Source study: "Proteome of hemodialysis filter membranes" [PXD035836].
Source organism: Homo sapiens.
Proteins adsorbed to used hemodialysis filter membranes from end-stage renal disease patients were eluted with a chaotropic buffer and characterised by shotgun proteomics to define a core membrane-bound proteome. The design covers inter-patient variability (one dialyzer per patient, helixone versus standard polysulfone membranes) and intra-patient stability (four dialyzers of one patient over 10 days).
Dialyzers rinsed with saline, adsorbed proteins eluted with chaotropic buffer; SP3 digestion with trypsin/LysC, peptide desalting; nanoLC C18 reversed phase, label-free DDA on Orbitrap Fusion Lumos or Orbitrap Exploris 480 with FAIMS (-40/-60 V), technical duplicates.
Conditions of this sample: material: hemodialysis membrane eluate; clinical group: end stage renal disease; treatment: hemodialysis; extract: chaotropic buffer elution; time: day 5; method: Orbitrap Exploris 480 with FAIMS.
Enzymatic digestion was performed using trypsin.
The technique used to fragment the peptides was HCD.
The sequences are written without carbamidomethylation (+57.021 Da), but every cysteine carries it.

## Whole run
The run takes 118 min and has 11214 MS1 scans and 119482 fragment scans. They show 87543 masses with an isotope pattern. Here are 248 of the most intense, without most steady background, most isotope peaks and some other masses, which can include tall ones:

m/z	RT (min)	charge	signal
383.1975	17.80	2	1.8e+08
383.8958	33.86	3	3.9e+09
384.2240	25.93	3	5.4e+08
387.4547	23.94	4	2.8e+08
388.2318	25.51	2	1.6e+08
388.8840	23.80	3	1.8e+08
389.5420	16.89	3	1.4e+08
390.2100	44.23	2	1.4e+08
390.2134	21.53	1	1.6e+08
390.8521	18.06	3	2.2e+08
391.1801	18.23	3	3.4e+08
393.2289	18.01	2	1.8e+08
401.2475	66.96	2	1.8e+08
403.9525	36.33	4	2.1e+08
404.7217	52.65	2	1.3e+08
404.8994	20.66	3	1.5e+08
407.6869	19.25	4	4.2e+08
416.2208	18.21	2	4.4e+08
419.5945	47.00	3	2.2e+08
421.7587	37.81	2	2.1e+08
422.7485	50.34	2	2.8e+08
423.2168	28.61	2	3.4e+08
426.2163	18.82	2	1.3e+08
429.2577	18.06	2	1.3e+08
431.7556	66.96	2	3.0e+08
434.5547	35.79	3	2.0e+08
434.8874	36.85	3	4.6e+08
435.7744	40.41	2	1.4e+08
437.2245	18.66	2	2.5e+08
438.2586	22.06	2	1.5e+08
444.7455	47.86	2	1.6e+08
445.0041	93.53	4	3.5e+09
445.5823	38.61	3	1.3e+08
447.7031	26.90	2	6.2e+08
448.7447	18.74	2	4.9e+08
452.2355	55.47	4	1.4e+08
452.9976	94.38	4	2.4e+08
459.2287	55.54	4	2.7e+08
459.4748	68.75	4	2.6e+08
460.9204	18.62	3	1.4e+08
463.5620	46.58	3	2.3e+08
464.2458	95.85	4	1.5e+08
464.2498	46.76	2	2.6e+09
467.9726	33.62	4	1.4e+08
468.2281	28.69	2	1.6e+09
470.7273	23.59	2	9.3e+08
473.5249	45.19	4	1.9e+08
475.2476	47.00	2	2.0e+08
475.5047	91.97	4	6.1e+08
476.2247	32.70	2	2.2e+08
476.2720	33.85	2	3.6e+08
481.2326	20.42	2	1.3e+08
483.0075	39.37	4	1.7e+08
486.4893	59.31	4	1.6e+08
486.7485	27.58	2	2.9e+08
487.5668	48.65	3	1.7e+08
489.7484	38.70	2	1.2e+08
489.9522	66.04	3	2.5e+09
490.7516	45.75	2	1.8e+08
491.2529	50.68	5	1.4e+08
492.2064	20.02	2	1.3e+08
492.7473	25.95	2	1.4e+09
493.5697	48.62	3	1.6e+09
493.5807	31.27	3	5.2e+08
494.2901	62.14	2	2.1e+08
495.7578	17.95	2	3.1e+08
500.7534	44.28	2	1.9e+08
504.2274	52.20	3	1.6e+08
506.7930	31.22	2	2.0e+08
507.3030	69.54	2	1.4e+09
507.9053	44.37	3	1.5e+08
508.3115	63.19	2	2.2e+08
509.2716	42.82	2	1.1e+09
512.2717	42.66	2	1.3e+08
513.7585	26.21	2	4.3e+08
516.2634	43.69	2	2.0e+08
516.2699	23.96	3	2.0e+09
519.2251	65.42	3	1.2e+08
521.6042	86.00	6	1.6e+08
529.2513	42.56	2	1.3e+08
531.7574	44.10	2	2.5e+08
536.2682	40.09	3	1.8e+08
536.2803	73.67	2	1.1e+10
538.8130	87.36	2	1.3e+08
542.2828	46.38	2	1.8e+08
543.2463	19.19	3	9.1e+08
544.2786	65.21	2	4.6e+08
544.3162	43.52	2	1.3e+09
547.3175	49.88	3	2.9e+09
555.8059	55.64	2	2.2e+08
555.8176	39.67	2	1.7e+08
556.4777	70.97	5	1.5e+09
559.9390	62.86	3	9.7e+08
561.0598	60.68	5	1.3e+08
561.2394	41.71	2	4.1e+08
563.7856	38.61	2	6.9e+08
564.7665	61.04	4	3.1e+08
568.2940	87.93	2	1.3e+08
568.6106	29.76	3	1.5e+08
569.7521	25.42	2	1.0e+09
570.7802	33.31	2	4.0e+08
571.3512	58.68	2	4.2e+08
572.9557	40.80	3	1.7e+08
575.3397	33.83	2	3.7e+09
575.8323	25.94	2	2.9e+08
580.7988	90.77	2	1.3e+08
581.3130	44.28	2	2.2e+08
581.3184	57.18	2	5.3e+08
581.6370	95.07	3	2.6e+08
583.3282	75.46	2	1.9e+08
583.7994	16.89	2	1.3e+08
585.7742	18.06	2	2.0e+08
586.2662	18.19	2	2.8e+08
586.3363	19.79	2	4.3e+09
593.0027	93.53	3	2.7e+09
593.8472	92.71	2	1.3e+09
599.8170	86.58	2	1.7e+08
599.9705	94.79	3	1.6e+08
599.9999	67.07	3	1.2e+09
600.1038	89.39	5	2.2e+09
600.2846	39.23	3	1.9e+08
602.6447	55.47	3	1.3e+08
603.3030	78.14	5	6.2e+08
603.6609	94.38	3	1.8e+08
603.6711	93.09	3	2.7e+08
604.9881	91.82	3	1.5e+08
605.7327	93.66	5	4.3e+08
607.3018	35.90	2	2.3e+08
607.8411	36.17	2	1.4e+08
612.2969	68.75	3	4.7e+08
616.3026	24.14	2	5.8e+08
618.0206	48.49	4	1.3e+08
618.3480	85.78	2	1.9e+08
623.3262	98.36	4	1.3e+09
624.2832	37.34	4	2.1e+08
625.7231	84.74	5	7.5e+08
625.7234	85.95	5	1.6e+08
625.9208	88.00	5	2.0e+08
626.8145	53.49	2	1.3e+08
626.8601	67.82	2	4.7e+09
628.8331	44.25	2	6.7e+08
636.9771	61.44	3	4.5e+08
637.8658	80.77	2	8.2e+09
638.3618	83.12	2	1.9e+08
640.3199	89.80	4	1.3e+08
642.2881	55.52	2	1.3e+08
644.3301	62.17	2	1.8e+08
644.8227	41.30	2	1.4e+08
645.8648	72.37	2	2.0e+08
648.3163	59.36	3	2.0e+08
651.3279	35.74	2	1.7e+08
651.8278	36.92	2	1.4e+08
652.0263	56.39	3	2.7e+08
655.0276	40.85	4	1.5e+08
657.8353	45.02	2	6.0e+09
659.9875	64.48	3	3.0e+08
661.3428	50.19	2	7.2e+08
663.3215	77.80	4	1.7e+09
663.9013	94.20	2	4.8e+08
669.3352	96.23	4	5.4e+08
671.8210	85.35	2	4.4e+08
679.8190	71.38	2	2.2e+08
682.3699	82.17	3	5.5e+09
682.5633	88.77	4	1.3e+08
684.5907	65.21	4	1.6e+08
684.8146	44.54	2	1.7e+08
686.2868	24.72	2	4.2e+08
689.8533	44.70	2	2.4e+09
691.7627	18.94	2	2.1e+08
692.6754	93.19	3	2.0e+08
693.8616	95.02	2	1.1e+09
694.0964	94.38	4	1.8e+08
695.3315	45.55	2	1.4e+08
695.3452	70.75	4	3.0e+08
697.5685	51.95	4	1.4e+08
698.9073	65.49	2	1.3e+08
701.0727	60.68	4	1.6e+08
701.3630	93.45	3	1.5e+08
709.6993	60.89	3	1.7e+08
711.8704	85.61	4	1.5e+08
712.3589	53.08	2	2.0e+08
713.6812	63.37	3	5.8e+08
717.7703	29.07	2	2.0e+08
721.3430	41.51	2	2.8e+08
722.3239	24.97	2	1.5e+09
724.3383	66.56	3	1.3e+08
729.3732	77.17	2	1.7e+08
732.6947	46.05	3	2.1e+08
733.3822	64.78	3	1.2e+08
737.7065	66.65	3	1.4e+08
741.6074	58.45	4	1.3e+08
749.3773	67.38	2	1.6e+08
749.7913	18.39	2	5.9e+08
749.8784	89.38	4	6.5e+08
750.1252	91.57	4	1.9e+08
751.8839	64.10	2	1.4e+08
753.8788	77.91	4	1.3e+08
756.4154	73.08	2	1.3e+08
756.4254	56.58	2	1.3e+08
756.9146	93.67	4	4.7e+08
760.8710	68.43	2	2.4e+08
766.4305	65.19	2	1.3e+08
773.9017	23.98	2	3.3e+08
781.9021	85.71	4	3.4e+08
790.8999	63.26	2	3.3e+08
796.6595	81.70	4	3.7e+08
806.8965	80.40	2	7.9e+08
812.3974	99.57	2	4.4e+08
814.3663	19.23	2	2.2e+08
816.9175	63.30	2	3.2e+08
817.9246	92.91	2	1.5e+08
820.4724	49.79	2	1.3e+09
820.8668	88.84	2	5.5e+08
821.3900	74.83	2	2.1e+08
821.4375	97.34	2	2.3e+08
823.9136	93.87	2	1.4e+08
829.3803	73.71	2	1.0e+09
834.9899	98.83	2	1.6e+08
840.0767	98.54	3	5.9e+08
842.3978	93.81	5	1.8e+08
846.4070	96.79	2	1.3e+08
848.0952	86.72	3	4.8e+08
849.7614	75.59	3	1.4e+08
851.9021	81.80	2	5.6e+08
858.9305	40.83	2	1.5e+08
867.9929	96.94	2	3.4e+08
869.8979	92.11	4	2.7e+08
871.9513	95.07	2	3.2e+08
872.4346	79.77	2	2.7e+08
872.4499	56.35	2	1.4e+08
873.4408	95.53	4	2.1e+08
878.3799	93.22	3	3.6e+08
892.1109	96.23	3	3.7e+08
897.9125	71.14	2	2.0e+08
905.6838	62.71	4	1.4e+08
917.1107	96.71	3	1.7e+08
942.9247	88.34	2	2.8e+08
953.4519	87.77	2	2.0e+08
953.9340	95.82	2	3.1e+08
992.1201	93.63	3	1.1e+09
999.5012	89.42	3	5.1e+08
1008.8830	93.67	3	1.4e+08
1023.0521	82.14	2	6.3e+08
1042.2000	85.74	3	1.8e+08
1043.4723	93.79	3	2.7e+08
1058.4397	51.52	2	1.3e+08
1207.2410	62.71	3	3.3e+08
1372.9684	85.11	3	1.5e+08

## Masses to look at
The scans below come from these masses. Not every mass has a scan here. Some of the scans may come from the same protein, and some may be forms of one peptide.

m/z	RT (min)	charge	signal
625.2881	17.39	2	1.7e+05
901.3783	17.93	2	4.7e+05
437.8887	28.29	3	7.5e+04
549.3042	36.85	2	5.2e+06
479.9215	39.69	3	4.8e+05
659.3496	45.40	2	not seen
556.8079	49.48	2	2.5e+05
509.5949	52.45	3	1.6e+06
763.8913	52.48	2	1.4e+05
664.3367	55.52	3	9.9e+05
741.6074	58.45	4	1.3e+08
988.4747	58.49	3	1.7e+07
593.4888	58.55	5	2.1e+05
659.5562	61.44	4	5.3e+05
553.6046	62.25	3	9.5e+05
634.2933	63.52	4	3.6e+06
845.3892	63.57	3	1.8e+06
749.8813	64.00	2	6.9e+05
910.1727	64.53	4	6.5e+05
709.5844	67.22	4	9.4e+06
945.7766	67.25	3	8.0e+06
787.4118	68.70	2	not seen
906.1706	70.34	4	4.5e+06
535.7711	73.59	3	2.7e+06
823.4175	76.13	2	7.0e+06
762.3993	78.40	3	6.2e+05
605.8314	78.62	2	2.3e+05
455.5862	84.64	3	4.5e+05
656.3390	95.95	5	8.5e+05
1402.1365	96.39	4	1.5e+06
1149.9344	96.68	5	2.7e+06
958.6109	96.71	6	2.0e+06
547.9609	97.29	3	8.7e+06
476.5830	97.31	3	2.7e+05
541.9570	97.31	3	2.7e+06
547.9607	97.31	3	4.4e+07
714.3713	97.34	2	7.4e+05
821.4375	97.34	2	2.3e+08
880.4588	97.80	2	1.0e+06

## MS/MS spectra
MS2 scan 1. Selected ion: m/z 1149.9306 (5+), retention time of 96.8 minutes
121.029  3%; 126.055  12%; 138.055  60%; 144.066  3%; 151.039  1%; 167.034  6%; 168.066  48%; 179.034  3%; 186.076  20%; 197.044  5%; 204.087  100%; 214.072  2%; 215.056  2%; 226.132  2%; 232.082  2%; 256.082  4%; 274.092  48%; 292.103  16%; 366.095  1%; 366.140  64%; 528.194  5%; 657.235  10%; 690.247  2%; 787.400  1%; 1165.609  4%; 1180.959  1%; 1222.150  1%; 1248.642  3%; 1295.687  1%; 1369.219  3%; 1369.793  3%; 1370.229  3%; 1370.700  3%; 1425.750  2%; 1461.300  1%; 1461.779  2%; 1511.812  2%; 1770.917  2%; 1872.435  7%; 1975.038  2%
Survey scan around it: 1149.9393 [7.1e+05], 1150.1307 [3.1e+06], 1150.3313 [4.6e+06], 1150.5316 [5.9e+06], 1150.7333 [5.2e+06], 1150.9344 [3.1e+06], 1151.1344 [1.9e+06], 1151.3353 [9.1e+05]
Sequence: YLGN(HexNAc4Hex5NeuAc2)ATAIFFLPDEGKLQHLENELTHDIITK
Probability correct: 90%
From: Alpha-1-antitrypsin (SERPINA1, P01009)
Assignments: 1165.609 (y20^2+), 1222.150 (y21^2+), 1295.687 (y22^2+), 1369.219 (y23^2+), 1511.812 (y26^2+), 787.400 (b8-NH3), 138.055 (ox HexNAc fragment), 144.066 (ox HexNAc fragment), 168.066 (ox HexNAc-2H2O), 186.076 (ox HexNAc-H2O), 204.087 (ox HexNAc), 274.092 (ox NeuAc-H2O), 292.103 (ox NeuAc), 366.140 (ox HexHexNAc), 528.194 (ox Hex2HexNAc), 657.235 (ox HexHexNAcNeuAc), 1180.959 (Y0^3+), 1248.642 (Y1^3+), 1770.917 (Y0^2+)

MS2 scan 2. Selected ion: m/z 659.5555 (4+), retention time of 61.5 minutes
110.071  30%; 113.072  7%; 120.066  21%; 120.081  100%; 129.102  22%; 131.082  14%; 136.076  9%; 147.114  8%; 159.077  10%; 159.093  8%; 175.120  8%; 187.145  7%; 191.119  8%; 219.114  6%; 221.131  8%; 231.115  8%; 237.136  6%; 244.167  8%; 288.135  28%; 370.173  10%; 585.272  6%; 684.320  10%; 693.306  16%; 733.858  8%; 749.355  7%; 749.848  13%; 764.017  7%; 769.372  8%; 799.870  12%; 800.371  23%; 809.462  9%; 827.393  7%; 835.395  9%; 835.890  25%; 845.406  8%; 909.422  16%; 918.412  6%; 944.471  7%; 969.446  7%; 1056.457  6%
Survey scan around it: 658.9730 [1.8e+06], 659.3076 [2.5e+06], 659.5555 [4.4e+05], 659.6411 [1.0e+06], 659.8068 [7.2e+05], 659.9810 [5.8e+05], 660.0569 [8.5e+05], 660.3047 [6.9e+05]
Sequence: WERPFEVKDTEEEDFHVDQVT
Probability correct: 60%
Competing matches: something else (40%)
From: Alpha-1-antitrypsin (SERPINA1, P01009), if the peptide is right
Assignments: 120.066 (y1), 845.406 (b6), 944.471 (b7), 969.446 (b15^2+), 827.393 (b6-H2O), 288.135 (a2), 237.136 (int. HV), 110.071 (immonium H), 120.081 (immonium F), 159.093 (immonium W)

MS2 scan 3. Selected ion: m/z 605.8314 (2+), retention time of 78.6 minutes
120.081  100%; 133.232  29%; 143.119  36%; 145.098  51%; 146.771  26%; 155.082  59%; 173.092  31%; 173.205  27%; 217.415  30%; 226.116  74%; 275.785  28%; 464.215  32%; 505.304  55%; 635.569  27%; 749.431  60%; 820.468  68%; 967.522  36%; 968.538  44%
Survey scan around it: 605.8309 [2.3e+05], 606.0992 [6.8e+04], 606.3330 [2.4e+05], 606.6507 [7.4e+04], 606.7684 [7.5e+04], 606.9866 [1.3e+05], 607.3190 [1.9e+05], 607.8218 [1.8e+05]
Sequence: ATAFAMLSLGTK
Probability correct: 90%
From: Alpha-1-antitrypsin (SERPINA1, P01009)
Assignments: 505.304 (y5), 749.431 (y7), 820.468 (y8), 173.092 (b2), 155.082 (b2-H2O), 145.098 (a2), 120.081 (immonium F)

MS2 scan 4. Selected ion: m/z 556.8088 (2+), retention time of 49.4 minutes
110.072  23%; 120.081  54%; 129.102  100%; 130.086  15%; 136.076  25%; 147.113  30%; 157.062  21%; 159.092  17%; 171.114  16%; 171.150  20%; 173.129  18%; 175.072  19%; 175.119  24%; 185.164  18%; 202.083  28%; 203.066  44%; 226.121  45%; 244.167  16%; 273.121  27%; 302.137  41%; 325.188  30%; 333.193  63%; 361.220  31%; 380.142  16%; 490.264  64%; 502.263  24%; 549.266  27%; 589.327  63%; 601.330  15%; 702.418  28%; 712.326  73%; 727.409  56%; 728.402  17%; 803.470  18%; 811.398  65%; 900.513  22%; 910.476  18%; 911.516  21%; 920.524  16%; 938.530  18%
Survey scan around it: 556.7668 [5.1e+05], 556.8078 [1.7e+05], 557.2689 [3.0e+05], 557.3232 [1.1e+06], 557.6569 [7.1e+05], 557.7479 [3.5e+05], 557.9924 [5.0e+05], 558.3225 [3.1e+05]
Sequence: SNAIEVNIPR
Probability correct: 90%
From: Oncoprotein-induced transcript 3 protein (OIT3, Q8WWZ8)
Assignments: 175.119 (y1), 727.409 (y6), 911.516 (y8), 202.083 (b2), 273.121 (b3)

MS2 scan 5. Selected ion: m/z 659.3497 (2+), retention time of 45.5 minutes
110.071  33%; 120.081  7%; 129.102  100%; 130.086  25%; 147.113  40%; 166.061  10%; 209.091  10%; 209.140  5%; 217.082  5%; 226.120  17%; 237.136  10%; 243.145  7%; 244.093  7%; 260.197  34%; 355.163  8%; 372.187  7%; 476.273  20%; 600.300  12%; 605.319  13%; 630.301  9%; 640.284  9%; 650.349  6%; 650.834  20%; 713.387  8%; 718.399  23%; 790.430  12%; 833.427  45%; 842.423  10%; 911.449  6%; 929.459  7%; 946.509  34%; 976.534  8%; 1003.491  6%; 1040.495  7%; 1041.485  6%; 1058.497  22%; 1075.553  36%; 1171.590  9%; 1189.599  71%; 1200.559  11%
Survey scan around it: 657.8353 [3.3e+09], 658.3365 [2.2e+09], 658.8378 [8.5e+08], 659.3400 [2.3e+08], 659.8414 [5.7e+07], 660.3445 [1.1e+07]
Sequence: KNEIDLESELK
Probability correct: 99%
From: Isoform 3 of Mannan-binding lectin serine protease 1 (MASP1, P48740-3)
Assignments: 147.113 (y1), 260.197 (y2), 476.273 (y4), 605.319 (y5), 718.399 (y6), 833.427 (y7), 946.509 (y8), 1075.553 (y9), 1189.599 (y10), 243.145 (b2), 372.187 (b3), 600.300 (b5), 713.387 (b6), 842.423 (b7), 929.459 (b8), 1058.497 (b9), 1171.590 (b10), 129.102 (y1-H2O), 130.086 (y1-NH3), 226.120 (b2-NH3), 355.163 (b3-NH3), 911.449 (b8-H2O), 1040.495 (b9-H2O), 1041.485 (b9-NH3), 650.349 (parent-H2O^2+), 650.834 (parent-NH3^2+), 217.082 (int. ES), 244.093 (int. NE)

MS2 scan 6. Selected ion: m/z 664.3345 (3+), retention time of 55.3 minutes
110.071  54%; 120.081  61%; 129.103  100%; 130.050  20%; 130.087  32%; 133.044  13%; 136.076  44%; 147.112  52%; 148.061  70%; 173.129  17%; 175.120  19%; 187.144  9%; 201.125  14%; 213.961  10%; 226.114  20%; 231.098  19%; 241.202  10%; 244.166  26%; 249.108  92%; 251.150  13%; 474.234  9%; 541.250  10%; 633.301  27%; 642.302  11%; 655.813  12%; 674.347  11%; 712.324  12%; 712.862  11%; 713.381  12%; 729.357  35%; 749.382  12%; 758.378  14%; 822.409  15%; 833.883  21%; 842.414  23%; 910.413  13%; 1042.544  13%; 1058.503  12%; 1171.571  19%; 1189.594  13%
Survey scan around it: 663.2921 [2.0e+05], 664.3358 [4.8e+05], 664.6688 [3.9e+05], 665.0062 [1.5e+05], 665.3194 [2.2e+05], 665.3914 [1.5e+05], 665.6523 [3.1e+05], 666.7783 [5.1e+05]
Against scan 5, this peptide measures about 673.30 Da heavier. The peaks in common include scan 5's b6, b7, b9 and b10.
Sequence: KNEIDLESELKSEQVTE
Probability correct: 99%
From: Isoform 3 of Mannan-binding lectin serine protease 1 (MASP1, P48740-3)
Assignments: 148.061 (y1), 249.108 (y2), 713.381 (b6), 842.414 (b7), 1058.503 (b9), 1171.571 (b10), 758.378 (b13^2+), 822.409 (b14^2+), 130.050 (y1-H2O), 231.098 (y2-H2O), 749.382 (b13-H2O^2+)

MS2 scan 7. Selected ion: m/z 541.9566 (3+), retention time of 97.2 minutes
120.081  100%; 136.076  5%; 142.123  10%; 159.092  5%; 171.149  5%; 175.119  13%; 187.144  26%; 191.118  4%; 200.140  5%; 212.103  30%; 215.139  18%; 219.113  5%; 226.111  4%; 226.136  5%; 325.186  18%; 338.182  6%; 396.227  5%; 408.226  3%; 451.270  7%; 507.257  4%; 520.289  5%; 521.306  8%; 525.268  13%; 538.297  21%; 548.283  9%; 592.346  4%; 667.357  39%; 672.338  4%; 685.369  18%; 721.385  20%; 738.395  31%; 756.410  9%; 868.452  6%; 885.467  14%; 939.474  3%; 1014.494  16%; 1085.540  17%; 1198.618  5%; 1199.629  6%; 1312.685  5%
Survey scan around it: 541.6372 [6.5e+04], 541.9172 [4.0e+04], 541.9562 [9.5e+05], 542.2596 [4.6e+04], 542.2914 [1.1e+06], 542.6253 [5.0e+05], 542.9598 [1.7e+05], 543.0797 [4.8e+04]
Sequence: no confident match

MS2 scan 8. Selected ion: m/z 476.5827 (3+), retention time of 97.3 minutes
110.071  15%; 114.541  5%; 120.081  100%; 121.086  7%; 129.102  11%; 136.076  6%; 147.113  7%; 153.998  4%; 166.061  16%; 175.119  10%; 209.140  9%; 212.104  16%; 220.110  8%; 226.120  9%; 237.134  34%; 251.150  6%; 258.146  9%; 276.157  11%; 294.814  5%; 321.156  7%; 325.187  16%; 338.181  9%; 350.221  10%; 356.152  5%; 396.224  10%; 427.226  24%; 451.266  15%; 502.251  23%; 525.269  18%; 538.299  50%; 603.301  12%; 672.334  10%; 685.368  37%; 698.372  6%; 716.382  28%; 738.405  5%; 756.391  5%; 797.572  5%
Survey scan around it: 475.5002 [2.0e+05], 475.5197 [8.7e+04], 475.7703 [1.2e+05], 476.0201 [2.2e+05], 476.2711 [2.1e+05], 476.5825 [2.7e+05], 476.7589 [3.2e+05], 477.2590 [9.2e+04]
Sequence: PNLAEFAFSLYR
Probability correct: 99%
From: Alpha-1-antitrypsin (SERPINA1, P01009)
Assignments: 175.119 (y1), 338.181 (y2), 451.266 (y3), 538.299 (y4), 685.368 (y5), 212.104 (b2), 325.187 (b3), 396.224 (b4), 525.269 (b5), 672.334 (b6), 321.156 (y2-NH3), 120.081 (immonium F), 136.076 (immonium Y), 121.086 (immonium F isotope)

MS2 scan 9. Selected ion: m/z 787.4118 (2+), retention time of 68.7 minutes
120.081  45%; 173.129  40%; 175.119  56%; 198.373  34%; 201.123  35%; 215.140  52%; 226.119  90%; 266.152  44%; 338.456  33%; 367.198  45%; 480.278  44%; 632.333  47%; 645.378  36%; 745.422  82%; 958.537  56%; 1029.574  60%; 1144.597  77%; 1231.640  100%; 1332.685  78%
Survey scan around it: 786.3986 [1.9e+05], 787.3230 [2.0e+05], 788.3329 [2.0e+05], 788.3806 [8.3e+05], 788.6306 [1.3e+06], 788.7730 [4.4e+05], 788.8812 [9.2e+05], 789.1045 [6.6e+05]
Sequence: AGITSDANVLTNELR
Probability correct: 99%
From: Proteasome subunit alpha type-4 (PSMA4, P25789)
Assignments: 175.119 (y1), 632.333 (y5), 745.422 (y6), 958.537 (y8), 1029.574 (y9), 1144.597 (y10), 1231.640 (y11), 1332.685 (y12), 215.140 (int. IT)

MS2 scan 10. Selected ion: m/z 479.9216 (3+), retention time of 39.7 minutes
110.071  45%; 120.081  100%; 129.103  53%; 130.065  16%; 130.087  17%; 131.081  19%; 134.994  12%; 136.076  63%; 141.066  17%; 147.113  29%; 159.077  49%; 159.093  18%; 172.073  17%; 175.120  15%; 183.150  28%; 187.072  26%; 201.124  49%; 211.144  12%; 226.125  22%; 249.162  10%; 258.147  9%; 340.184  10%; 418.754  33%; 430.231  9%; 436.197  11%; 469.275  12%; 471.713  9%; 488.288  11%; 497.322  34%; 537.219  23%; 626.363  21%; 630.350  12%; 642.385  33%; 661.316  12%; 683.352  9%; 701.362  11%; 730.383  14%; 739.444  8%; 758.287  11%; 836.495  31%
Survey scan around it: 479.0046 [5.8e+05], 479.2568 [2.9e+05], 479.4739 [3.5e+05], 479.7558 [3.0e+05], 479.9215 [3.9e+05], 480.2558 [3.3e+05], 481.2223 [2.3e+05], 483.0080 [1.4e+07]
Sequence: GEQWTPIEPKPR
Probability correct: 99%
From: Cytochrome b-245 light chain (CYBA, P13498)
Assignments: 175.120 (y1), 497.322 (y4), 249.162 (y4^2+), 626.363 (y5), 739.444 (y6), 836.495 (y7), 418.754 (y7^2+), 469.275 (y8^2+), 187.072 (b2), 159.077 (a2), 340.184 (int. PIE), 159.093 (immonium W)

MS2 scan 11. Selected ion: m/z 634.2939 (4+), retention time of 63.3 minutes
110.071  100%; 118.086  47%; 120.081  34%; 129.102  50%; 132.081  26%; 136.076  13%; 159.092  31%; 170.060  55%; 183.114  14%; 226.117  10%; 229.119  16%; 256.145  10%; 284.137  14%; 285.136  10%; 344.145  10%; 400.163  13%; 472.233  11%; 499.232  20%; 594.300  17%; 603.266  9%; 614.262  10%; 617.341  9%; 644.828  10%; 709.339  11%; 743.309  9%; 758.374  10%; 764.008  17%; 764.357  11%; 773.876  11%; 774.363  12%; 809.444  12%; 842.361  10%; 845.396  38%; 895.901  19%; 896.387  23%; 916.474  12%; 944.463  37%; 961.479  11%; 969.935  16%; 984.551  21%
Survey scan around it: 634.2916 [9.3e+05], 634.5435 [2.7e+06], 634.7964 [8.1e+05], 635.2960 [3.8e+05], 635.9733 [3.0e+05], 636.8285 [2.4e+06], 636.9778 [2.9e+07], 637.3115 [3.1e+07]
Sequence: WERPFEVKDTEEEDFHVDQV
Probability correct: 90%
From: Alpha-1-antitrypsin (SERPINA1, P01009)
Assignments: 118.086 (y1), 472.233 (b3), 845.396 (b6), 944.463 (b7), 594.300 (b9^2+), 644.828 (b10^2+), 709.339 (b11^2+), 773.876 (b12^2+), 895.901 (b14^2+), 229.119 (y2-NH3), 344.145 (y3-NH3), 842.361 (y7-NH3), 916.474 (a7), 285.136 (int. FH), 400.163 (int. DFH), 499.232 (int. DFHV), 110.071 (immonium H), 120.081 (immonium F), 159.092 (immonium W)

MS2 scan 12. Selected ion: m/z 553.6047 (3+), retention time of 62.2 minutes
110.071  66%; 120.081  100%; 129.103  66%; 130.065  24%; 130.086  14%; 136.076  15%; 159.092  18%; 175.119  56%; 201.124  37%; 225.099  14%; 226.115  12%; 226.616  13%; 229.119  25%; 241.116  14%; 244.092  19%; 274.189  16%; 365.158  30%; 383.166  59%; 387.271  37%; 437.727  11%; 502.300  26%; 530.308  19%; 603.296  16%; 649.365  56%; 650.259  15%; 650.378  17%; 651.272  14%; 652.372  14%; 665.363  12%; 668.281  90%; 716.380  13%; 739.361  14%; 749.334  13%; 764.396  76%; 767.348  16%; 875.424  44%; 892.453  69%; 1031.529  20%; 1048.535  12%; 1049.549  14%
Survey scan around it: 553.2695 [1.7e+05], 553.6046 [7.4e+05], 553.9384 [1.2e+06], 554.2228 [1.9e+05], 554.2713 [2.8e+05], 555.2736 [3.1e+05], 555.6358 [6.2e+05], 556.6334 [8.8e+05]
Sequence: HSASPMGVQDFDIVR
Probability correct: 99%
From: Thromboxane-A synthase (TBXAS1, P24557)
Assignments: 175.119 (y1), 274.189 (y2), 387.271 (y3), 502.300 (y4), 649.365 (y5), 764.396 (y6), 892.453 (y7), 1048.535 (y9), 225.099 (b2), 383.166 (b4), 668.281 (b7), 767.348 (b8), 875.424 (y7-NH3), 437.727 (y7-H2O^2+), 1031.529 (y9-NH3), 365.158 (b4-H2O), 650.259 (b7-H2O), 749.334 (b8-H2O), 201.124 (int. DI-CO), 229.119 (int. DI), 244.092 (int. QD), 110.071 (immonium H), 120.081 (immonium F)

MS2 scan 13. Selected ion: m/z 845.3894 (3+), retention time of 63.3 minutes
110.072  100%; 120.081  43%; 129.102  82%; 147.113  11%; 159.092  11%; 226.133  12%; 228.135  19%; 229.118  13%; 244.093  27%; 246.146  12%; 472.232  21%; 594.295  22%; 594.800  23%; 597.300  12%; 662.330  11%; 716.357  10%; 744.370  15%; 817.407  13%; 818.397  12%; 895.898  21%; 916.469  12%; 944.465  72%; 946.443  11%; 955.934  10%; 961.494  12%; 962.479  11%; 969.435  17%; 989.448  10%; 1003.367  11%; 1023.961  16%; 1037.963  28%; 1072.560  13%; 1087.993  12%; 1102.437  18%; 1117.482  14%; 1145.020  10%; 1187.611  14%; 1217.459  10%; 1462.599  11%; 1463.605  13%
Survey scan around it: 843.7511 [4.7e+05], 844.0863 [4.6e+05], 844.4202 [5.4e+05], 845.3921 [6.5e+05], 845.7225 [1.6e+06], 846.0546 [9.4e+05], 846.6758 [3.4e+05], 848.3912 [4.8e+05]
Same neutral mass as scan 11, at another charge and at about the same time. The peaks in common include scan 11's b3, b7, b9^2+ and b14^2+.
Sequence: WERPFEVKDTEEEDFHVDQV
Probability correct: 99%
From: Alpha-1-antitrypsin (SERPINA1, P01009)
Assignments: 246.146 (y2), 597.300 (y5), 744.370 (y6), 1117.482 (y9), 1462.599 (y12), 472.232 (b3), 716.357 (b5), 944.465 (b7), 1072.560 (b8), 594.295 (b9^2+), 895.898 (b14^2+), 969.435 (b15^2+), 1037.963 (b16^2+), 1145.020 (b18^2+), 228.135 (y2-H2O), 229.118 (y2-NH3), 916.469 (a7), 244.093 (int. DQ), 110.072 (immonium H), 120.081 (immonium F), 159.092 (immonium W), 594.800 (b9^2+ isotope), 1463.605 (y12 isotope)

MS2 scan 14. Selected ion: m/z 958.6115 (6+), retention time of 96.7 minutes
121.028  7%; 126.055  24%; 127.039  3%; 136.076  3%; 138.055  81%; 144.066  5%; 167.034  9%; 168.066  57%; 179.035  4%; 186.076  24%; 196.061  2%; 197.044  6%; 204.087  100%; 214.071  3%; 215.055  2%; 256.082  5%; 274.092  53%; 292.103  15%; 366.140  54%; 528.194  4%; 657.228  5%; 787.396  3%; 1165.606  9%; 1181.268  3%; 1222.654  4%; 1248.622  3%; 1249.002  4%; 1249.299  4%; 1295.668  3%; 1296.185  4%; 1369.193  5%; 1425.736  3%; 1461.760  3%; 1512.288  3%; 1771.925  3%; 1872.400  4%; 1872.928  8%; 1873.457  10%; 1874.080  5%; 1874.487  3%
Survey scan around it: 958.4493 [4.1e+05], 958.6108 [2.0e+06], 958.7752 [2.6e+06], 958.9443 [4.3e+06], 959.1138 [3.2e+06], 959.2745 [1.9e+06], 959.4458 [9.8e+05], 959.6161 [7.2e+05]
Sequence: none found

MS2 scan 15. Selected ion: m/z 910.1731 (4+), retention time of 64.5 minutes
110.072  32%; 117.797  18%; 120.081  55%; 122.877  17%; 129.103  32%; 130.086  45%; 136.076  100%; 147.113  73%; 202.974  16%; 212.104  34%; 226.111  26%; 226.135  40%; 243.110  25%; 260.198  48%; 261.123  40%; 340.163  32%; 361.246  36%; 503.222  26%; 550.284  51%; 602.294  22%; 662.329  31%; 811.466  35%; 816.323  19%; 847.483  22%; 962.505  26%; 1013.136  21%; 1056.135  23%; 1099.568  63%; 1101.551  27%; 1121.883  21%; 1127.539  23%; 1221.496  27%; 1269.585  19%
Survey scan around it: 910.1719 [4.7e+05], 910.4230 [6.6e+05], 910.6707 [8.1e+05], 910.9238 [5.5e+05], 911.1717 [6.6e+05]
Sequence: YPNQVYYRPM(ox)DEYSNQNNFVHDCVNITIK
Probability correct: 90%
From: Major prion protein (PRNP, P04156)
Assignments: 147.113 (y1), 260.198 (y2), 361.246 (y3), 847.483 (y7), 962.505 (y8), 1099.568 (y9), 550.284 (y9^2+), 261.123 (b2), 503.222 (b4), 602.294 (b5), 129.103 (y1-H2O), 130.086 (y1-NH3), 243.110 (b2-H2O), 212.104 (int. PN), 340.163 (int. PNQ), 110.072 (immonium H), 120.081 (immonium F), 136.076 (immonium Y)

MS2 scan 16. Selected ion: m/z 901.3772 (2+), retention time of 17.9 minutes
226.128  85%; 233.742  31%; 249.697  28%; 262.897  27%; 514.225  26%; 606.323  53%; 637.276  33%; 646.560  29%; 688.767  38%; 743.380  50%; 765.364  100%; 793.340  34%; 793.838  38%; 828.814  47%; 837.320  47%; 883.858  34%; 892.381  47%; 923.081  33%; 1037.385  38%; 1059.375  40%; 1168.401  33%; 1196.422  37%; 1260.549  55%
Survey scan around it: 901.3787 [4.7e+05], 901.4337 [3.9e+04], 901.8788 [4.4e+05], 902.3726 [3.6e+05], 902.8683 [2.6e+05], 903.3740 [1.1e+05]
Sequence: TDTSHHDQDHPTFNK plus a sodium ion in place of a proton (+21.982 Da), site not determined
Probability correct: 40%
Competing matches: something else (60%)
From: Alpha-1-antitrypsin (SERPINA1, P01009), if the peptide is right
Assignments: 606.323 (y5), 743.380 (y6), 1260.549 (y10), 793.340 (y13^2+), 1059.375 (b9), 1196.422 (b10), 688.767 (b12-H2O^2+), 892.381 (parent-H2O^2+), 793.838 (y13^2+ isotope)

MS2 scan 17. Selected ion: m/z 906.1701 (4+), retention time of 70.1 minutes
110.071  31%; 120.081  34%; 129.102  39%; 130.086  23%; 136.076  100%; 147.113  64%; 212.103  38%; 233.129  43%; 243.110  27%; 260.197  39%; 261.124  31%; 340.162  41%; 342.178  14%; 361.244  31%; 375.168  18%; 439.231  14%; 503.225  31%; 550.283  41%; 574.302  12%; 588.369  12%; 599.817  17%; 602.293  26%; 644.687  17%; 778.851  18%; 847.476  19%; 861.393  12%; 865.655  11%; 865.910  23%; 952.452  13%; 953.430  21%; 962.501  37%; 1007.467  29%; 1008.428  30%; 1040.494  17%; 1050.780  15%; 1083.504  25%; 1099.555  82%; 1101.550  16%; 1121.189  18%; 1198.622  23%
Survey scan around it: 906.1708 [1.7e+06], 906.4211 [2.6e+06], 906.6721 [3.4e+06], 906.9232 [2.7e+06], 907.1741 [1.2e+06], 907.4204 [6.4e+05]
Compared with scan 15, the neutral mass is about 16.01 Da lighter. Recurring here: that scan's b5, y1, y2, y3, y7, y8, y9 and y9^2+.
Sequence: YPNQVYYRPMDEYSNQNNFVHDCVNITIK
Probability correct: 90%
From: Major prion protein (PRNP, P04156)
Assignments: 147.113 (y1), 260.197 (y2), 361.244 (y3), 588.369 (y5), 847.476 (y7), 962.501 (y8), 1099.555 (y9), 550.283 (y9^2+), 1198.622 (y10), 599.817 (y10^2+), 1007.467 (y24^3+), 1040.494 (y25^3+), 1121.189 (y27^3+), 261.124 (b2), 375.168 (b3), 503.225 (b4), 602.293 (b5), 778.851 (b12^2+), 129.102 (y1-H2O), 130.086 (y1-NH3), 243.110 (b2-H2O), 233.129 (a2), 574.302 (a5), 212.103 (int. PN), 340.162 (int. PNQ), 342.178 (int. NQV), 439.231 (int. PNQV), 110.071 (immonium H), 120.081 (immonium F), 136.076 (immonium Y)

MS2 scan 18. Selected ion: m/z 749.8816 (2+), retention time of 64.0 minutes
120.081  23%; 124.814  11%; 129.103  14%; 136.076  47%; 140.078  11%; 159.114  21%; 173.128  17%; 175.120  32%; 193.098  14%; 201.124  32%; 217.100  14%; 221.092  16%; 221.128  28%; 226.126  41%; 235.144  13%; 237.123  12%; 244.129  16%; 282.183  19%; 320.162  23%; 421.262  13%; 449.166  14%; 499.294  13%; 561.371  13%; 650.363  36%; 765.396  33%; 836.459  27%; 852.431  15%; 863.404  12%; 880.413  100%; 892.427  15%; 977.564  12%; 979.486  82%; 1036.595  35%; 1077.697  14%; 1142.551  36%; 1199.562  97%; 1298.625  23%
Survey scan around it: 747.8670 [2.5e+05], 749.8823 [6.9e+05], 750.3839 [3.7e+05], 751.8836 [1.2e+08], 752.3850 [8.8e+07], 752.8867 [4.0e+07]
Sequence: ISVGYVDDTQFVR
Probability correct: 99%
From: HLA class I histocompatibility antigen, B alpha chain (HLA-B, P01889) (or a close relative)
Assignments: 175.120 (y1), 421.262 (y3), 650.363 (y5), 765.396 (y6), 880.413 (y7), 979.486 (y8), 1142.551 (y9), 1199.562 (y10), 1298.625 (y11), 201.124 (b2), 863.404 (y7-NH3), 282.183 (b3-H2O), 173.128 (a2), 193.098 (int. GY-CO), 221.092 (int. GY), 244.129 (int. SVG), 320.162 (int. VGY), 120.081 (immonium F), 136.076 (immonium Y)

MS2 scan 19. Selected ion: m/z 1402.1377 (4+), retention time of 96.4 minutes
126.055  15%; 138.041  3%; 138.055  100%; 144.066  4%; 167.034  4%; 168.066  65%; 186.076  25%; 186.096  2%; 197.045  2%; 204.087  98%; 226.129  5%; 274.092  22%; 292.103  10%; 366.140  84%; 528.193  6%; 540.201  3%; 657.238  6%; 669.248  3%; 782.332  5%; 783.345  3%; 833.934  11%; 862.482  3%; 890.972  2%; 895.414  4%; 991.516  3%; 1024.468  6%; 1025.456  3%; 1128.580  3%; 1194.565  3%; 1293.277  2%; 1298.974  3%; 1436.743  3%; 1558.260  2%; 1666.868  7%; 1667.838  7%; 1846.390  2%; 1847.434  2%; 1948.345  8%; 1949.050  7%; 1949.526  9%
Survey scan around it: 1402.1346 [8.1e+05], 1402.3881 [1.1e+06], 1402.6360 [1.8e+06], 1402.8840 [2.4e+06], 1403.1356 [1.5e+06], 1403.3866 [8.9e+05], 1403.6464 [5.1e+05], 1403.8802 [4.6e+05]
Sequence: ADTHDEILEGLNFN(HexNAc4Hex5NeuAc1)LTEIPEAQIHEGFQELLR
Probability correct: 90%
From: Alpha-1-antitrypsin (SERPINA1, P01009)
Assignments: 862.482 (y7), 991.516 (y8), 1128.580 (y9), 1666.868 (y14), 833.934 (y14^2+), 540.201 (b5), 669.248 (b6), 782.332 (b7), 895.414 (b8), 1024.468 (b9), 1194.565 (b11), 138.055 (ox HexNAc fragment), 144.066 (ox HexNAc fragment), 168.066 (ox HexNAc-2H2O), 186.076 (ox HexNAc-H2O), 204.087 (ox HexNAc), 274.092 (ox NeuAc-H2O), 292.103 (ox NeuAc), 366.140 (ox HexHexNAc), 528.193 (ox Hex2HexNAc), 657.238 (ox HexHexNAcNeuAc), 1298.974 (Y1^3+), 1846.390 (Y0^2+)

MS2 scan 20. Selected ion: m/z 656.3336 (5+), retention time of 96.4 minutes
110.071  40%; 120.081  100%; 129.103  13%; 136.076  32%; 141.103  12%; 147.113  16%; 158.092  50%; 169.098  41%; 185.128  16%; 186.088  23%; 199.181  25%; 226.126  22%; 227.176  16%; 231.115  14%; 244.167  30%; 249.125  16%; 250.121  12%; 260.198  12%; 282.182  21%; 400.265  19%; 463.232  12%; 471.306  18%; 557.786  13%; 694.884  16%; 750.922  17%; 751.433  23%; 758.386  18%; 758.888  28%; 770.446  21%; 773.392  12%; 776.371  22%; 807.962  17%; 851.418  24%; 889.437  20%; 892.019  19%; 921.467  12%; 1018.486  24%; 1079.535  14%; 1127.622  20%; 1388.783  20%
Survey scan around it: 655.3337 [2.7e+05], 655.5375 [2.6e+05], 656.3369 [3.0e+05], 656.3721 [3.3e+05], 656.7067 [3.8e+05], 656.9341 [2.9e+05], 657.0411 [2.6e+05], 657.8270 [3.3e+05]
Sequence: HPDLPLAVYHVSGEFAMLWHGAQAGAFDLK
Probability correct: 60%
Competing matches: something else (40%)
From: Delta-aminolevulinic acid dehydratase (ALAD, P13716), if the peptide is right
Assignments: 147.113 (y1), 260.198 (y2), 557.786 (y11^2+), 1018.486 (y19^2+), 463.232 (b4), 758.386 (b14^2+), 129.103 (y1-H2O), 282.182 (int. PLA), 110.071 (immonium H), 120.081 (immonium F), 136.076 (immonium Y), 758.888 (b14^2+ isotope)

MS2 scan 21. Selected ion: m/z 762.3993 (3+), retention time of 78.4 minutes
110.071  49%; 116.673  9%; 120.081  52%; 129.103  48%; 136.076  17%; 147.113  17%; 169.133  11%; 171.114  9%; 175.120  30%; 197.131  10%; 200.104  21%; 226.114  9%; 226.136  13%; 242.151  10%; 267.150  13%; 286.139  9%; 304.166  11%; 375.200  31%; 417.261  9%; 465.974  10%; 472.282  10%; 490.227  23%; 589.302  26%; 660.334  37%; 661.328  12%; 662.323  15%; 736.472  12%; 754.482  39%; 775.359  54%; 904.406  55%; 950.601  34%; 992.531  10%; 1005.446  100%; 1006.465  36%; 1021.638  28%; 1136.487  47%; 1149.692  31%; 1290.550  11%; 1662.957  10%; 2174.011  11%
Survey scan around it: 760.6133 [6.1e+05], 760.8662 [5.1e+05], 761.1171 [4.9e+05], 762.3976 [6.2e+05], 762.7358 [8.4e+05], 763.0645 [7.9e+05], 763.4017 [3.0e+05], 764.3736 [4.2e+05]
Sequence: KILLQGTPVAQMTEDAIDGER
Probability correct: 99%
From: Complement C3 (C3, Q2UVX4, Bos taurus), a common contaminant
Assignments: 175.120 (y1), 304.166 (y2), 589.302 (y5), 660.334 (y6), 775.359 (y7), 904.406 (y8), 1005.446 (y9), 1136.487 (y10), 754.482 (b7), 950.601 (b9), 1021.638 (b10), 1149.692 (b11), 169.133 (b3-H2O^2+), 736.472 (b7-H2O), 417.261 (b8-H2O^2+), 171.114 (int. VA), 197.131 (int. PV), 200.104 (int. AQ), 242.151 (int. LQ), 286.139 (int. IDG)

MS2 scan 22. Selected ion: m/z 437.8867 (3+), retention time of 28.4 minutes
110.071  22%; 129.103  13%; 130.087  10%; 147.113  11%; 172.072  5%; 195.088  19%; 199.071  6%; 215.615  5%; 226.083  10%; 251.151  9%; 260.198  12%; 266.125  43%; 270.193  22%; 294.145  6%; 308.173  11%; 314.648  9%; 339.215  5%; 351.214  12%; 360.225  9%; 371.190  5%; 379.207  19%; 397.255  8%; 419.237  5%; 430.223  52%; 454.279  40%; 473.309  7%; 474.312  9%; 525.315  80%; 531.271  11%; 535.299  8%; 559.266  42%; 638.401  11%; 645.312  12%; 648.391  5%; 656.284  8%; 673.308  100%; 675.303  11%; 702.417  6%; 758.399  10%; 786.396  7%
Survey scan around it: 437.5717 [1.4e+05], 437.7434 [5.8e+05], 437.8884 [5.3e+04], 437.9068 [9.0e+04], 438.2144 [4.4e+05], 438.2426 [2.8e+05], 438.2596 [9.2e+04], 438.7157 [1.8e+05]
Sequence: unassigned
Some peaks fit a peptide that may have been co-isolated: RLCENIAGHLK (3+), giving 147.113 (y1), 260.198 (y2), 270.193 (b2), 397.255 (y3), 430.223 (b3), 454.279 (y4), 525.315 (y5), 559.266 (b4), 638.401 (y6), 673.308 (b5), 786.396 (b6)

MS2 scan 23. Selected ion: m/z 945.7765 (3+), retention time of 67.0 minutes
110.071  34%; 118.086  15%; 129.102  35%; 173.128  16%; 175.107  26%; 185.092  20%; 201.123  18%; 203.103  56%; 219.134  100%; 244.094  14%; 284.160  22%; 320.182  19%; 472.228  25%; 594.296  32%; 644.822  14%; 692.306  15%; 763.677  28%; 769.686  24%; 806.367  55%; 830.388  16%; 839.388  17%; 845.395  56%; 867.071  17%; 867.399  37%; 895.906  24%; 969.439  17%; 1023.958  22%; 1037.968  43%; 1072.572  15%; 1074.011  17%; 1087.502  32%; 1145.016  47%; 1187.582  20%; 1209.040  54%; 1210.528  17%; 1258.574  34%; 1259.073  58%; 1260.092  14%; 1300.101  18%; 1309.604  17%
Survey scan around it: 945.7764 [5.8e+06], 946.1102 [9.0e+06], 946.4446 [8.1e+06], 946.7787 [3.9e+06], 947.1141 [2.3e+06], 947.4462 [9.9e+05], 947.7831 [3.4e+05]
Against scan 11, the neutral mass is about 301.16 Da heavier. Shared peaks include that scan's b3, b6, b9^2+, b10^2+, b14^2+ and y1.
Sequence: WERPFEVKDTEEEDFHVDQVTTV
Probability correct: 99%
From: Alpha-1-antitrypsin (SERPINA1, P01009)
Assignments: 118.086 (y1), 219.134 (y2), 320.182 (y3), 472.228 (b3), 845.395 (b6), 1072.572 (b8), 1187.582 (b9), 594.296 (b9^2+), 644.822 (b10^2+), 895.906 (b14^2+), 969.439 (b15^2+), 1037.968 (b16^2+), 1087.502 (b17^2+), 1145.016 (b18^2+), 1209.040 (b19^2+), 1258.574 (b20^2+), 201.123 (y2-H2O), 1300.101 (b21-H2O^2+), 175.107 (int. TT-CO), 185.092 (int. TT-H2O), 203.103 (int. TT), 244.094 (int. DQ), 110.071 (immonium H), 1259.073 (b20^2+ isotope)

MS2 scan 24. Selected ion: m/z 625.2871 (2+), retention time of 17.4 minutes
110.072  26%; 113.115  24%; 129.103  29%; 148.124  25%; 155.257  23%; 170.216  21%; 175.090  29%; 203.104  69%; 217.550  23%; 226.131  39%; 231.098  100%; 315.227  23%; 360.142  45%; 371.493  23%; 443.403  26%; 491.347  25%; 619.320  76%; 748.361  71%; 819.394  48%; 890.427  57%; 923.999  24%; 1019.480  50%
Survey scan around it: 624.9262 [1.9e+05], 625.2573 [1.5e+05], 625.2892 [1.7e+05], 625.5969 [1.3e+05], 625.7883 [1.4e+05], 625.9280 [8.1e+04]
Sequence: TEEAAESQTAGR
Probability correct: 90%
From: Apolipoprotein B receptor (APOBR, Q0VD83)
Assignments: 619.320 (y6), 748.361 (y7), 819.394 (y8), 890.427 (y9), 1019.480 (y10), 231.098 (b2), 360.142 (b3), 203.104 (a2)

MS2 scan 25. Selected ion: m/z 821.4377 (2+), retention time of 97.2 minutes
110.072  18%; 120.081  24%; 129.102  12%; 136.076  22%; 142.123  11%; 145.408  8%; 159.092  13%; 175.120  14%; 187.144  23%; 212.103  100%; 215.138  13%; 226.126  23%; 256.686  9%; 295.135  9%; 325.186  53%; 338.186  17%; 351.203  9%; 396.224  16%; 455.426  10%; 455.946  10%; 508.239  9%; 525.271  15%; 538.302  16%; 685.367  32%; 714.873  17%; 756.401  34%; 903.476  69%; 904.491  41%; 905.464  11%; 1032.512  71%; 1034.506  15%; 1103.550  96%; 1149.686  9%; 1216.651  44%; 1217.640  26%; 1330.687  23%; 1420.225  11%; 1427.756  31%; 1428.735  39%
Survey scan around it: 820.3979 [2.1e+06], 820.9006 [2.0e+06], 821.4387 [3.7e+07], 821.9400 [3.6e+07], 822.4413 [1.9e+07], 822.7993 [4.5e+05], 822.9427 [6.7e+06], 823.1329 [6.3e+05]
Against scan 8, this peptide measures about 214.13 Da heavier. The two peak together, so the shorter may have broken off the longer in the ion source. Shared peaks include scan 8's y1, y2, y4 and y5.
Sequence: ITPNLAEFAFSLYR
Probability correct: 99%
From: Alpha-1-antitrypsin (SERPINA1, P01009)
Assignments: 175.120 (y1), 338.186 (y2), 538.302 (y4), 685.367 (y5), 756.401 (y6), 903.476 (y7), 1032.512 (y8), 1103.550 (y9), 1216.651 (y10), 1330.687 (y11), 1427.756 (y12), 215.138 (b2), 508.239 (y8-NH3^2+), 187.144 (a2), 212.103 (int. PN), 325.186 (int. PNL), 396.224 (int. PNLA), 525.271 (int. PNLAE), 120.081 (immonium F), 136.076 (immonium Y)

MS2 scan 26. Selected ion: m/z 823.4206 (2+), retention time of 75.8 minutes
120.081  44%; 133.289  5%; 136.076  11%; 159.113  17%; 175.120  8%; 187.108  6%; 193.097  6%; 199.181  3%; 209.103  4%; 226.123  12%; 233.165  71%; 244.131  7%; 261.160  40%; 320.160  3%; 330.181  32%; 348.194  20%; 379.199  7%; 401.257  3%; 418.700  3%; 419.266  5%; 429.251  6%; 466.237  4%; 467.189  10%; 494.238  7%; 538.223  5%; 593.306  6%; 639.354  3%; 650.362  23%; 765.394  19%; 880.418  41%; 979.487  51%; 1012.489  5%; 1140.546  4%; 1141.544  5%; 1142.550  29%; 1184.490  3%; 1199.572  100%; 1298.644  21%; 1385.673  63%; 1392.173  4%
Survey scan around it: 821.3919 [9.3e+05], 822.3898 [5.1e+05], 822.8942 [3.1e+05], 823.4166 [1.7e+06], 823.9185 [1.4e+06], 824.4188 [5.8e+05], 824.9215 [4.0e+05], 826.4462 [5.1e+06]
Compared with scan 18, this peptide measures about 147.08 Da heavier. Shared peaks include that scan's y1, y5, y6, y7, y8, y9, y10 and y11. Shifted by that mass: that scan's b2 to 348.194 (b3 here).
Sequence: FISVGYVDDTQFVR
Probability correct: 99%
From: HLA class I histocompatibility antigen, B alpha chain (HLA-B, P01889) (or a close relative)
Assignments: 175.120 (y1), 650.362 (y5), 765.394 (y6), 880.418 (y7), 979.487 (y8), 1142.550 (y9), 1199.572 (y10), 1298.644 (y11), 1385.673 (y12), 261.160 (b2), 348.194 (b3), 330.181 (b3-H2O), 429.251 (b4-H2O), 233.165 (a2), 159.113 (int. SV-CO), 187.108 (int. SV), 244.131 (int. SVG), 320.160 (int. VGY), 120.081 (immonium F), 136.076 (immonium Y)

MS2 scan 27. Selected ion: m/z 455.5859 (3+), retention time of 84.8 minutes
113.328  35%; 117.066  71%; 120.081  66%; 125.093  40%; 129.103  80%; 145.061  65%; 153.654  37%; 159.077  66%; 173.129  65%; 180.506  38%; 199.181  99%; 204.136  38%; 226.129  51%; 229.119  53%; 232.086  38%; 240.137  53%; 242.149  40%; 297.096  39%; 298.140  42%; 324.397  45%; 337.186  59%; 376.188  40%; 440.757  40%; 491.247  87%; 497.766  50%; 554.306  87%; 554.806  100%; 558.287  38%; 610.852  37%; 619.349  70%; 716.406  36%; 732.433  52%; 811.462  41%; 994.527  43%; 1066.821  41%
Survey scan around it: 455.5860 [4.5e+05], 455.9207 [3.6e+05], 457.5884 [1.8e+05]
Sequence: GSLLDFLKGETGK
Probability correct: 99%
From: Proto-oncogene tyrosine-protein kinase Src (SRC, P12931)
Assignments: 204.136 (y2), 491.247 (y5), 619.349 (y6), 732.433 (y7), 994.527 (y9), 497.766 (y9^2+), 554.306 (y10^2+), 610.852 (y11^2+), 145.061 (b2), 129.103 (y1-H2O), 240.137 (b3-H2O), 117.066 (a2), 376.188 (int. LDF), 120.081 (immonium F), 554.806 (y10^2+ isotope)

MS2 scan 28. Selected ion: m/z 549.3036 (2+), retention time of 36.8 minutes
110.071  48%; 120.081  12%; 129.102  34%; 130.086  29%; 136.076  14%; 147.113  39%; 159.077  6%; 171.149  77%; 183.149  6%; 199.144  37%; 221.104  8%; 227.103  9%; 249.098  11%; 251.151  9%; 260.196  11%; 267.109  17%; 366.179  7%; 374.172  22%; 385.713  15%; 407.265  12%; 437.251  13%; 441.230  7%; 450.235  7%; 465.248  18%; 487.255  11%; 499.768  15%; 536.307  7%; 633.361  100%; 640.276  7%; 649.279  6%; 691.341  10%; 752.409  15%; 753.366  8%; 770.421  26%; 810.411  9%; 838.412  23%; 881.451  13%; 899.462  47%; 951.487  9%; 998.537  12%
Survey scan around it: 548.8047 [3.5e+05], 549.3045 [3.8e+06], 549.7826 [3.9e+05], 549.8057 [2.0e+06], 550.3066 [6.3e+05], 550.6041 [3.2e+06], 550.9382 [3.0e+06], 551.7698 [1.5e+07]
Sequence: VVEHPEFLK
Probability correct: 99%
From: Gelsolin (GSN, P06396)
Assignments: 147.113 (y1), 260.196 (y2), 407.265 (y3), 536.307 (y4), 633.361 (y5), 770.421 (y6), 385.713 (y6^2+), 899.462 (y7), 450.235 (y7^2+), 998.537 (y8), 499.768 (y8^2+), 199.144 (b2), 465.248 (b4), 691.341 (b6), 838.412 (b7), 951.487 (b8), 129.102 (y1-H2O), 130.086 (y1-NH3), 752.409 (y6-H2O), 881.451 (y7-H2O), 441.230 (y7-H2O^2+), 171.149 (a2), 437.251 (a4), 810.411 (a7), 227.103 (int. PE), 249.098 (int. EH-H2O), 267.109 (int. EH), 366.179 (int. VEH), 374.172 (int. PEF), 487.255 (int. PEFL), 110.071 (immonium H), 120.081 (immonium F)

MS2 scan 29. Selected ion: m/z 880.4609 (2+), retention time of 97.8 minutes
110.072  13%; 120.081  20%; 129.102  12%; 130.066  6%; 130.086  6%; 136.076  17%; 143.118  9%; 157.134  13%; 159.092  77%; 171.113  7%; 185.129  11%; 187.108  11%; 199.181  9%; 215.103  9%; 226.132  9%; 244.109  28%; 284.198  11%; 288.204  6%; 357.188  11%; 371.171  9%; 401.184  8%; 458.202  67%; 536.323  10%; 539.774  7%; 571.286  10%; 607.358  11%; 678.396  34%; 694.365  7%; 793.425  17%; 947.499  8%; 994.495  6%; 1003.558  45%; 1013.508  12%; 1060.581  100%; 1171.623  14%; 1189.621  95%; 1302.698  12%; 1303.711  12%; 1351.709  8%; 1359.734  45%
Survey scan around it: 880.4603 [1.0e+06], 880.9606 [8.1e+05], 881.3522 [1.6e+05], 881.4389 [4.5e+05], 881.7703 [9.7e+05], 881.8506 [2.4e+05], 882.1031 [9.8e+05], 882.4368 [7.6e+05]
Sequence: DVWGIEGPIDAAFTRI
Probability correct: 99%
From: Vitronectin (VTN, P04004)
Assignments: 288.204 (y2), 536.323 (y4), 607.358 (y5), 678.396 (y6), 793.425 (y7), 1003.558 (y9), 1060.581 (y10), 1189.621 (y11), 1302.698 (y12), 1359.734 (y13), 215.103 (b2), 401.184 (b3), 458.202 (b4), 571.286 (b5), 1171.623 (y11-H2O), 187.108 (a2), 143.118 (int. GI-CO), 171.113 (int. GI), 244.109 (int. WG), 120.081 (immonium F), 159.092 (immonium W), 1303.711 (y12 isotope)

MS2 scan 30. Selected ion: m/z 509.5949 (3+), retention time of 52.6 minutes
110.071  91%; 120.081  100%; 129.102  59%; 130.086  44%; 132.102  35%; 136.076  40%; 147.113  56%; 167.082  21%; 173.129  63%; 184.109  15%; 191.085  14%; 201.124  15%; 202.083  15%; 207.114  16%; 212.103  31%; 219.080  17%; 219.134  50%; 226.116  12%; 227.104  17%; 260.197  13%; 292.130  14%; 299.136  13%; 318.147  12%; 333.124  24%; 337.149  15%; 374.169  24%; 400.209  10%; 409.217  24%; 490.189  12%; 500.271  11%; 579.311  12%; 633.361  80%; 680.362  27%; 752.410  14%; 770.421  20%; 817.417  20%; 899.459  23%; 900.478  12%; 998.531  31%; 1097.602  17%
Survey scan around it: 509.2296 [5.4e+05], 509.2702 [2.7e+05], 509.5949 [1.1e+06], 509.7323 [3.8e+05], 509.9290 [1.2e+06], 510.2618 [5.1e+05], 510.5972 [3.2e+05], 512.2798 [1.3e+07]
Compared with scan 28, this peptide measures about 429.17 Da heavier. Recurring here: that scan's y1, y2, y5, y6, y7 and y8.
Sequence: PNSMVVEHPEFLK
Probability correct: 99%
From: Gelsolin (GSN, P06396)
Assignments: 147.113 (y1), 260.197 (y2), 633.361 (y5), 770.421 (y6), 899.459 (y7), 998.531 (y8), 1097.602 (y9), 212.103 (b2), 299.136 (b3), 129.102 (y1-H2O), 130.086 (y1-NH3), 752.410 (y6-H2O), 184.109 (a2), 191.085 (int. SM-CO), 202.083 (int. NS), 219.080 (int. SM), 227.104 (int. PE), 318.147 (int. SMV), 333.124 (int. NSM), 374.169 (int. PEF), 110.071 (immonium H), 120.081 (immonium F)

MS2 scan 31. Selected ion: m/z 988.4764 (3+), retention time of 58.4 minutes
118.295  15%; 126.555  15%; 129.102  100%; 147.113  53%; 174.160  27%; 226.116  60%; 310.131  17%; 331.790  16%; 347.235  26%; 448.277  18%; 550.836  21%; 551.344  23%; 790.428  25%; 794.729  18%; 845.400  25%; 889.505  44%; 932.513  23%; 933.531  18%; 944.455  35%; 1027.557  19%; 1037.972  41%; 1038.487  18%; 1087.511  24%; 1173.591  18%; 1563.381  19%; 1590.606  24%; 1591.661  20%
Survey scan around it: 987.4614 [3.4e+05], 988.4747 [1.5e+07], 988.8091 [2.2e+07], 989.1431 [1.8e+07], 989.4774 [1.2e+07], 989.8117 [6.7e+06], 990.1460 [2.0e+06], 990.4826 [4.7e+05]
Compared with scan 23, this peptide measures about 128.10 Da heavier. The peaks in common include scan 23's b6, b16^2+ and b17^2+. Shifted by that mass: that scan's y2 to 347.235 (y3 here), y3 to 448.277 (y4 here).
Sequence: WERPFEVKDTEEEDFHVDQVTTVK
Probability correct: 90%
From: Alpha-1-antitrypsin (SERPINA1, P01009)
Assignments: 147.113 (y1), 347.235 (y3), 448.277 (y4), 790.428 (y7), 889.505 (y8), 845.400 (b6), 944.455 (b7), 1037.972 (b16^2+), 1087.511 (b17^2+), 129.102 (y1-H2O)

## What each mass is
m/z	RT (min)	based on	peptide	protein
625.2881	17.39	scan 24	TEEAAESQTAGR	APOBR
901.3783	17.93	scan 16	TDTSHHDQDHPTFNK plus a sodium ion in place of a proton (+21.982 Da), site not determined (only a guess)	SERPINA1, if the peptide is right
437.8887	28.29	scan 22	no label	-
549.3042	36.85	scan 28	VVEHPEFLK	GSN
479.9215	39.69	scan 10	GEQWTPIEPKPR	CYBA
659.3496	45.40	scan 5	KNEIDLESELK	MASP1
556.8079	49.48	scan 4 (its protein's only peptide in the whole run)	SNAIEVNIPR	OIT3 (rests on one peptide)
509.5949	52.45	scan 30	PNSMVVEHPEFLK	GSN
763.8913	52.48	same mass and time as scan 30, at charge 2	PNSMVVEHPEFLK	GSN
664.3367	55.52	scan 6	KNEIDLESELKSEQVTE	MASP1
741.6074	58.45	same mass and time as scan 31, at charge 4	WERPFEVKDTEEEDFHVDQVTTVK	SERPINA1
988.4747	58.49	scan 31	WERPFEVKDTEEEDFHVDQVTTVK	SERPINA1
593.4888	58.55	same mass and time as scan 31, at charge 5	WERPFEVKDTEEEDFHVDQVTTVK	SERPINA1
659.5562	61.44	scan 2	WERPFEVKDTEEEDFHVDQVT (uncertain)	SERPINA1, if the peptide is right
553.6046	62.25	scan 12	HSASPMGVQDFDIVR	TBXAS1
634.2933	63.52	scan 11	WERPFEVKDTEEEDFHVDQV	SERPINA1
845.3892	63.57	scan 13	WERPFEVKDTEEEDFHVDQV	SERPINA1
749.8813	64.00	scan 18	ISVGYVDDTQFVR	HLA-B (or a close relative)
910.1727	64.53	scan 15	YPNQVYYRPM(ox)DEYSNQNNFVHDCVNITIK	PRNP
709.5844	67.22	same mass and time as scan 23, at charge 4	WERPFEVKDTEEEDFHVDQVTTV	SERPINA1
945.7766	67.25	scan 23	WERPFEVKDTEEEDFHVDQVTTV	SERPINA1
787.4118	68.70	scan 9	AGITSDANVLTNELR	PSMA4
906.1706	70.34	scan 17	YPNQVYYRPMDEYSNQNNFVHDCVNITIK	PRNP
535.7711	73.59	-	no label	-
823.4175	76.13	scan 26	FISVGYVDDTQFVR	HLA-B (or a close relative)
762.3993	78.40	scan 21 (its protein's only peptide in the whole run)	KILLQGTPVAQMTEDAIDGER	C3 of Bos taurus, a contaminant (rests on one peptide)
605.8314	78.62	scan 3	ATAFAMLSLGTK	SERPINA1
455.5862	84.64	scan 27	GSLLDFLKGETGK	SRC
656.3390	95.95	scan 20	HPDLPLAVYHVSGEFAMLWHGAQAGAFDLK (uncertain)	ALAD, if the peptide is right
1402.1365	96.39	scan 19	ADTHDEILEGLNFN(HexNAc4Hex5NeuAc1)LTEIPEAQIHEGFQELLR	SERPINA1
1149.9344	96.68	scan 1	YLGN(HexNAc4Hex5NeuAc2)ATAIFFLPDEGKLQHLENELTHDIITK	SERPINA1
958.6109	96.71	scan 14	no label	-
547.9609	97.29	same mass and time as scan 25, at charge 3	ITPNLAEFAFSLYR	SERPINA1
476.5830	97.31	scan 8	PNLAEFAFSLYR	SERPINA1
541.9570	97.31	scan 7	no label	-
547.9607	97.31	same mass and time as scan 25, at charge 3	ITPNLAEFAFSLYR	SERPINA1
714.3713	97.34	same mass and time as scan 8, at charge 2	PNLAEFAFSLYR	SERPINA1
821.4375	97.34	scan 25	ITPNLAEFAFSLYR	SERPINA1
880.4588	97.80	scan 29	DVWGIEGPIDAAFTRI	VTN

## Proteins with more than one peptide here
- Scans 1, 3, 8, 11, 13, 19, 23, 25 and 31: 8 peptides of Alpha-1-antitrypsin (SERPINA1, P01009). These scans cover residues 50-63, 82-125, 218-241 and 268-298 of its 418 residues. Scans 2 and 16 may belong here too.
- Scans 5 and 6: 2 peptides of Isoform 3 of Mannan-binding lectin serine protease 1 (MASP1, P48740-3). These scans cover residues 364-380 of its 380 residues.
- Scans 18 and 26: 2 peptides of HLA class I histocompatibility antigen, B alpha chain (HLA-B, P01889). These scans cover residues 46-59 of its 362 residues. Each could also come from a close relative.
- Scans 28 and 30: 2 peptides of Gelsolin (GSN, P06396). These scans cover residues 49-61 of its 782 residues.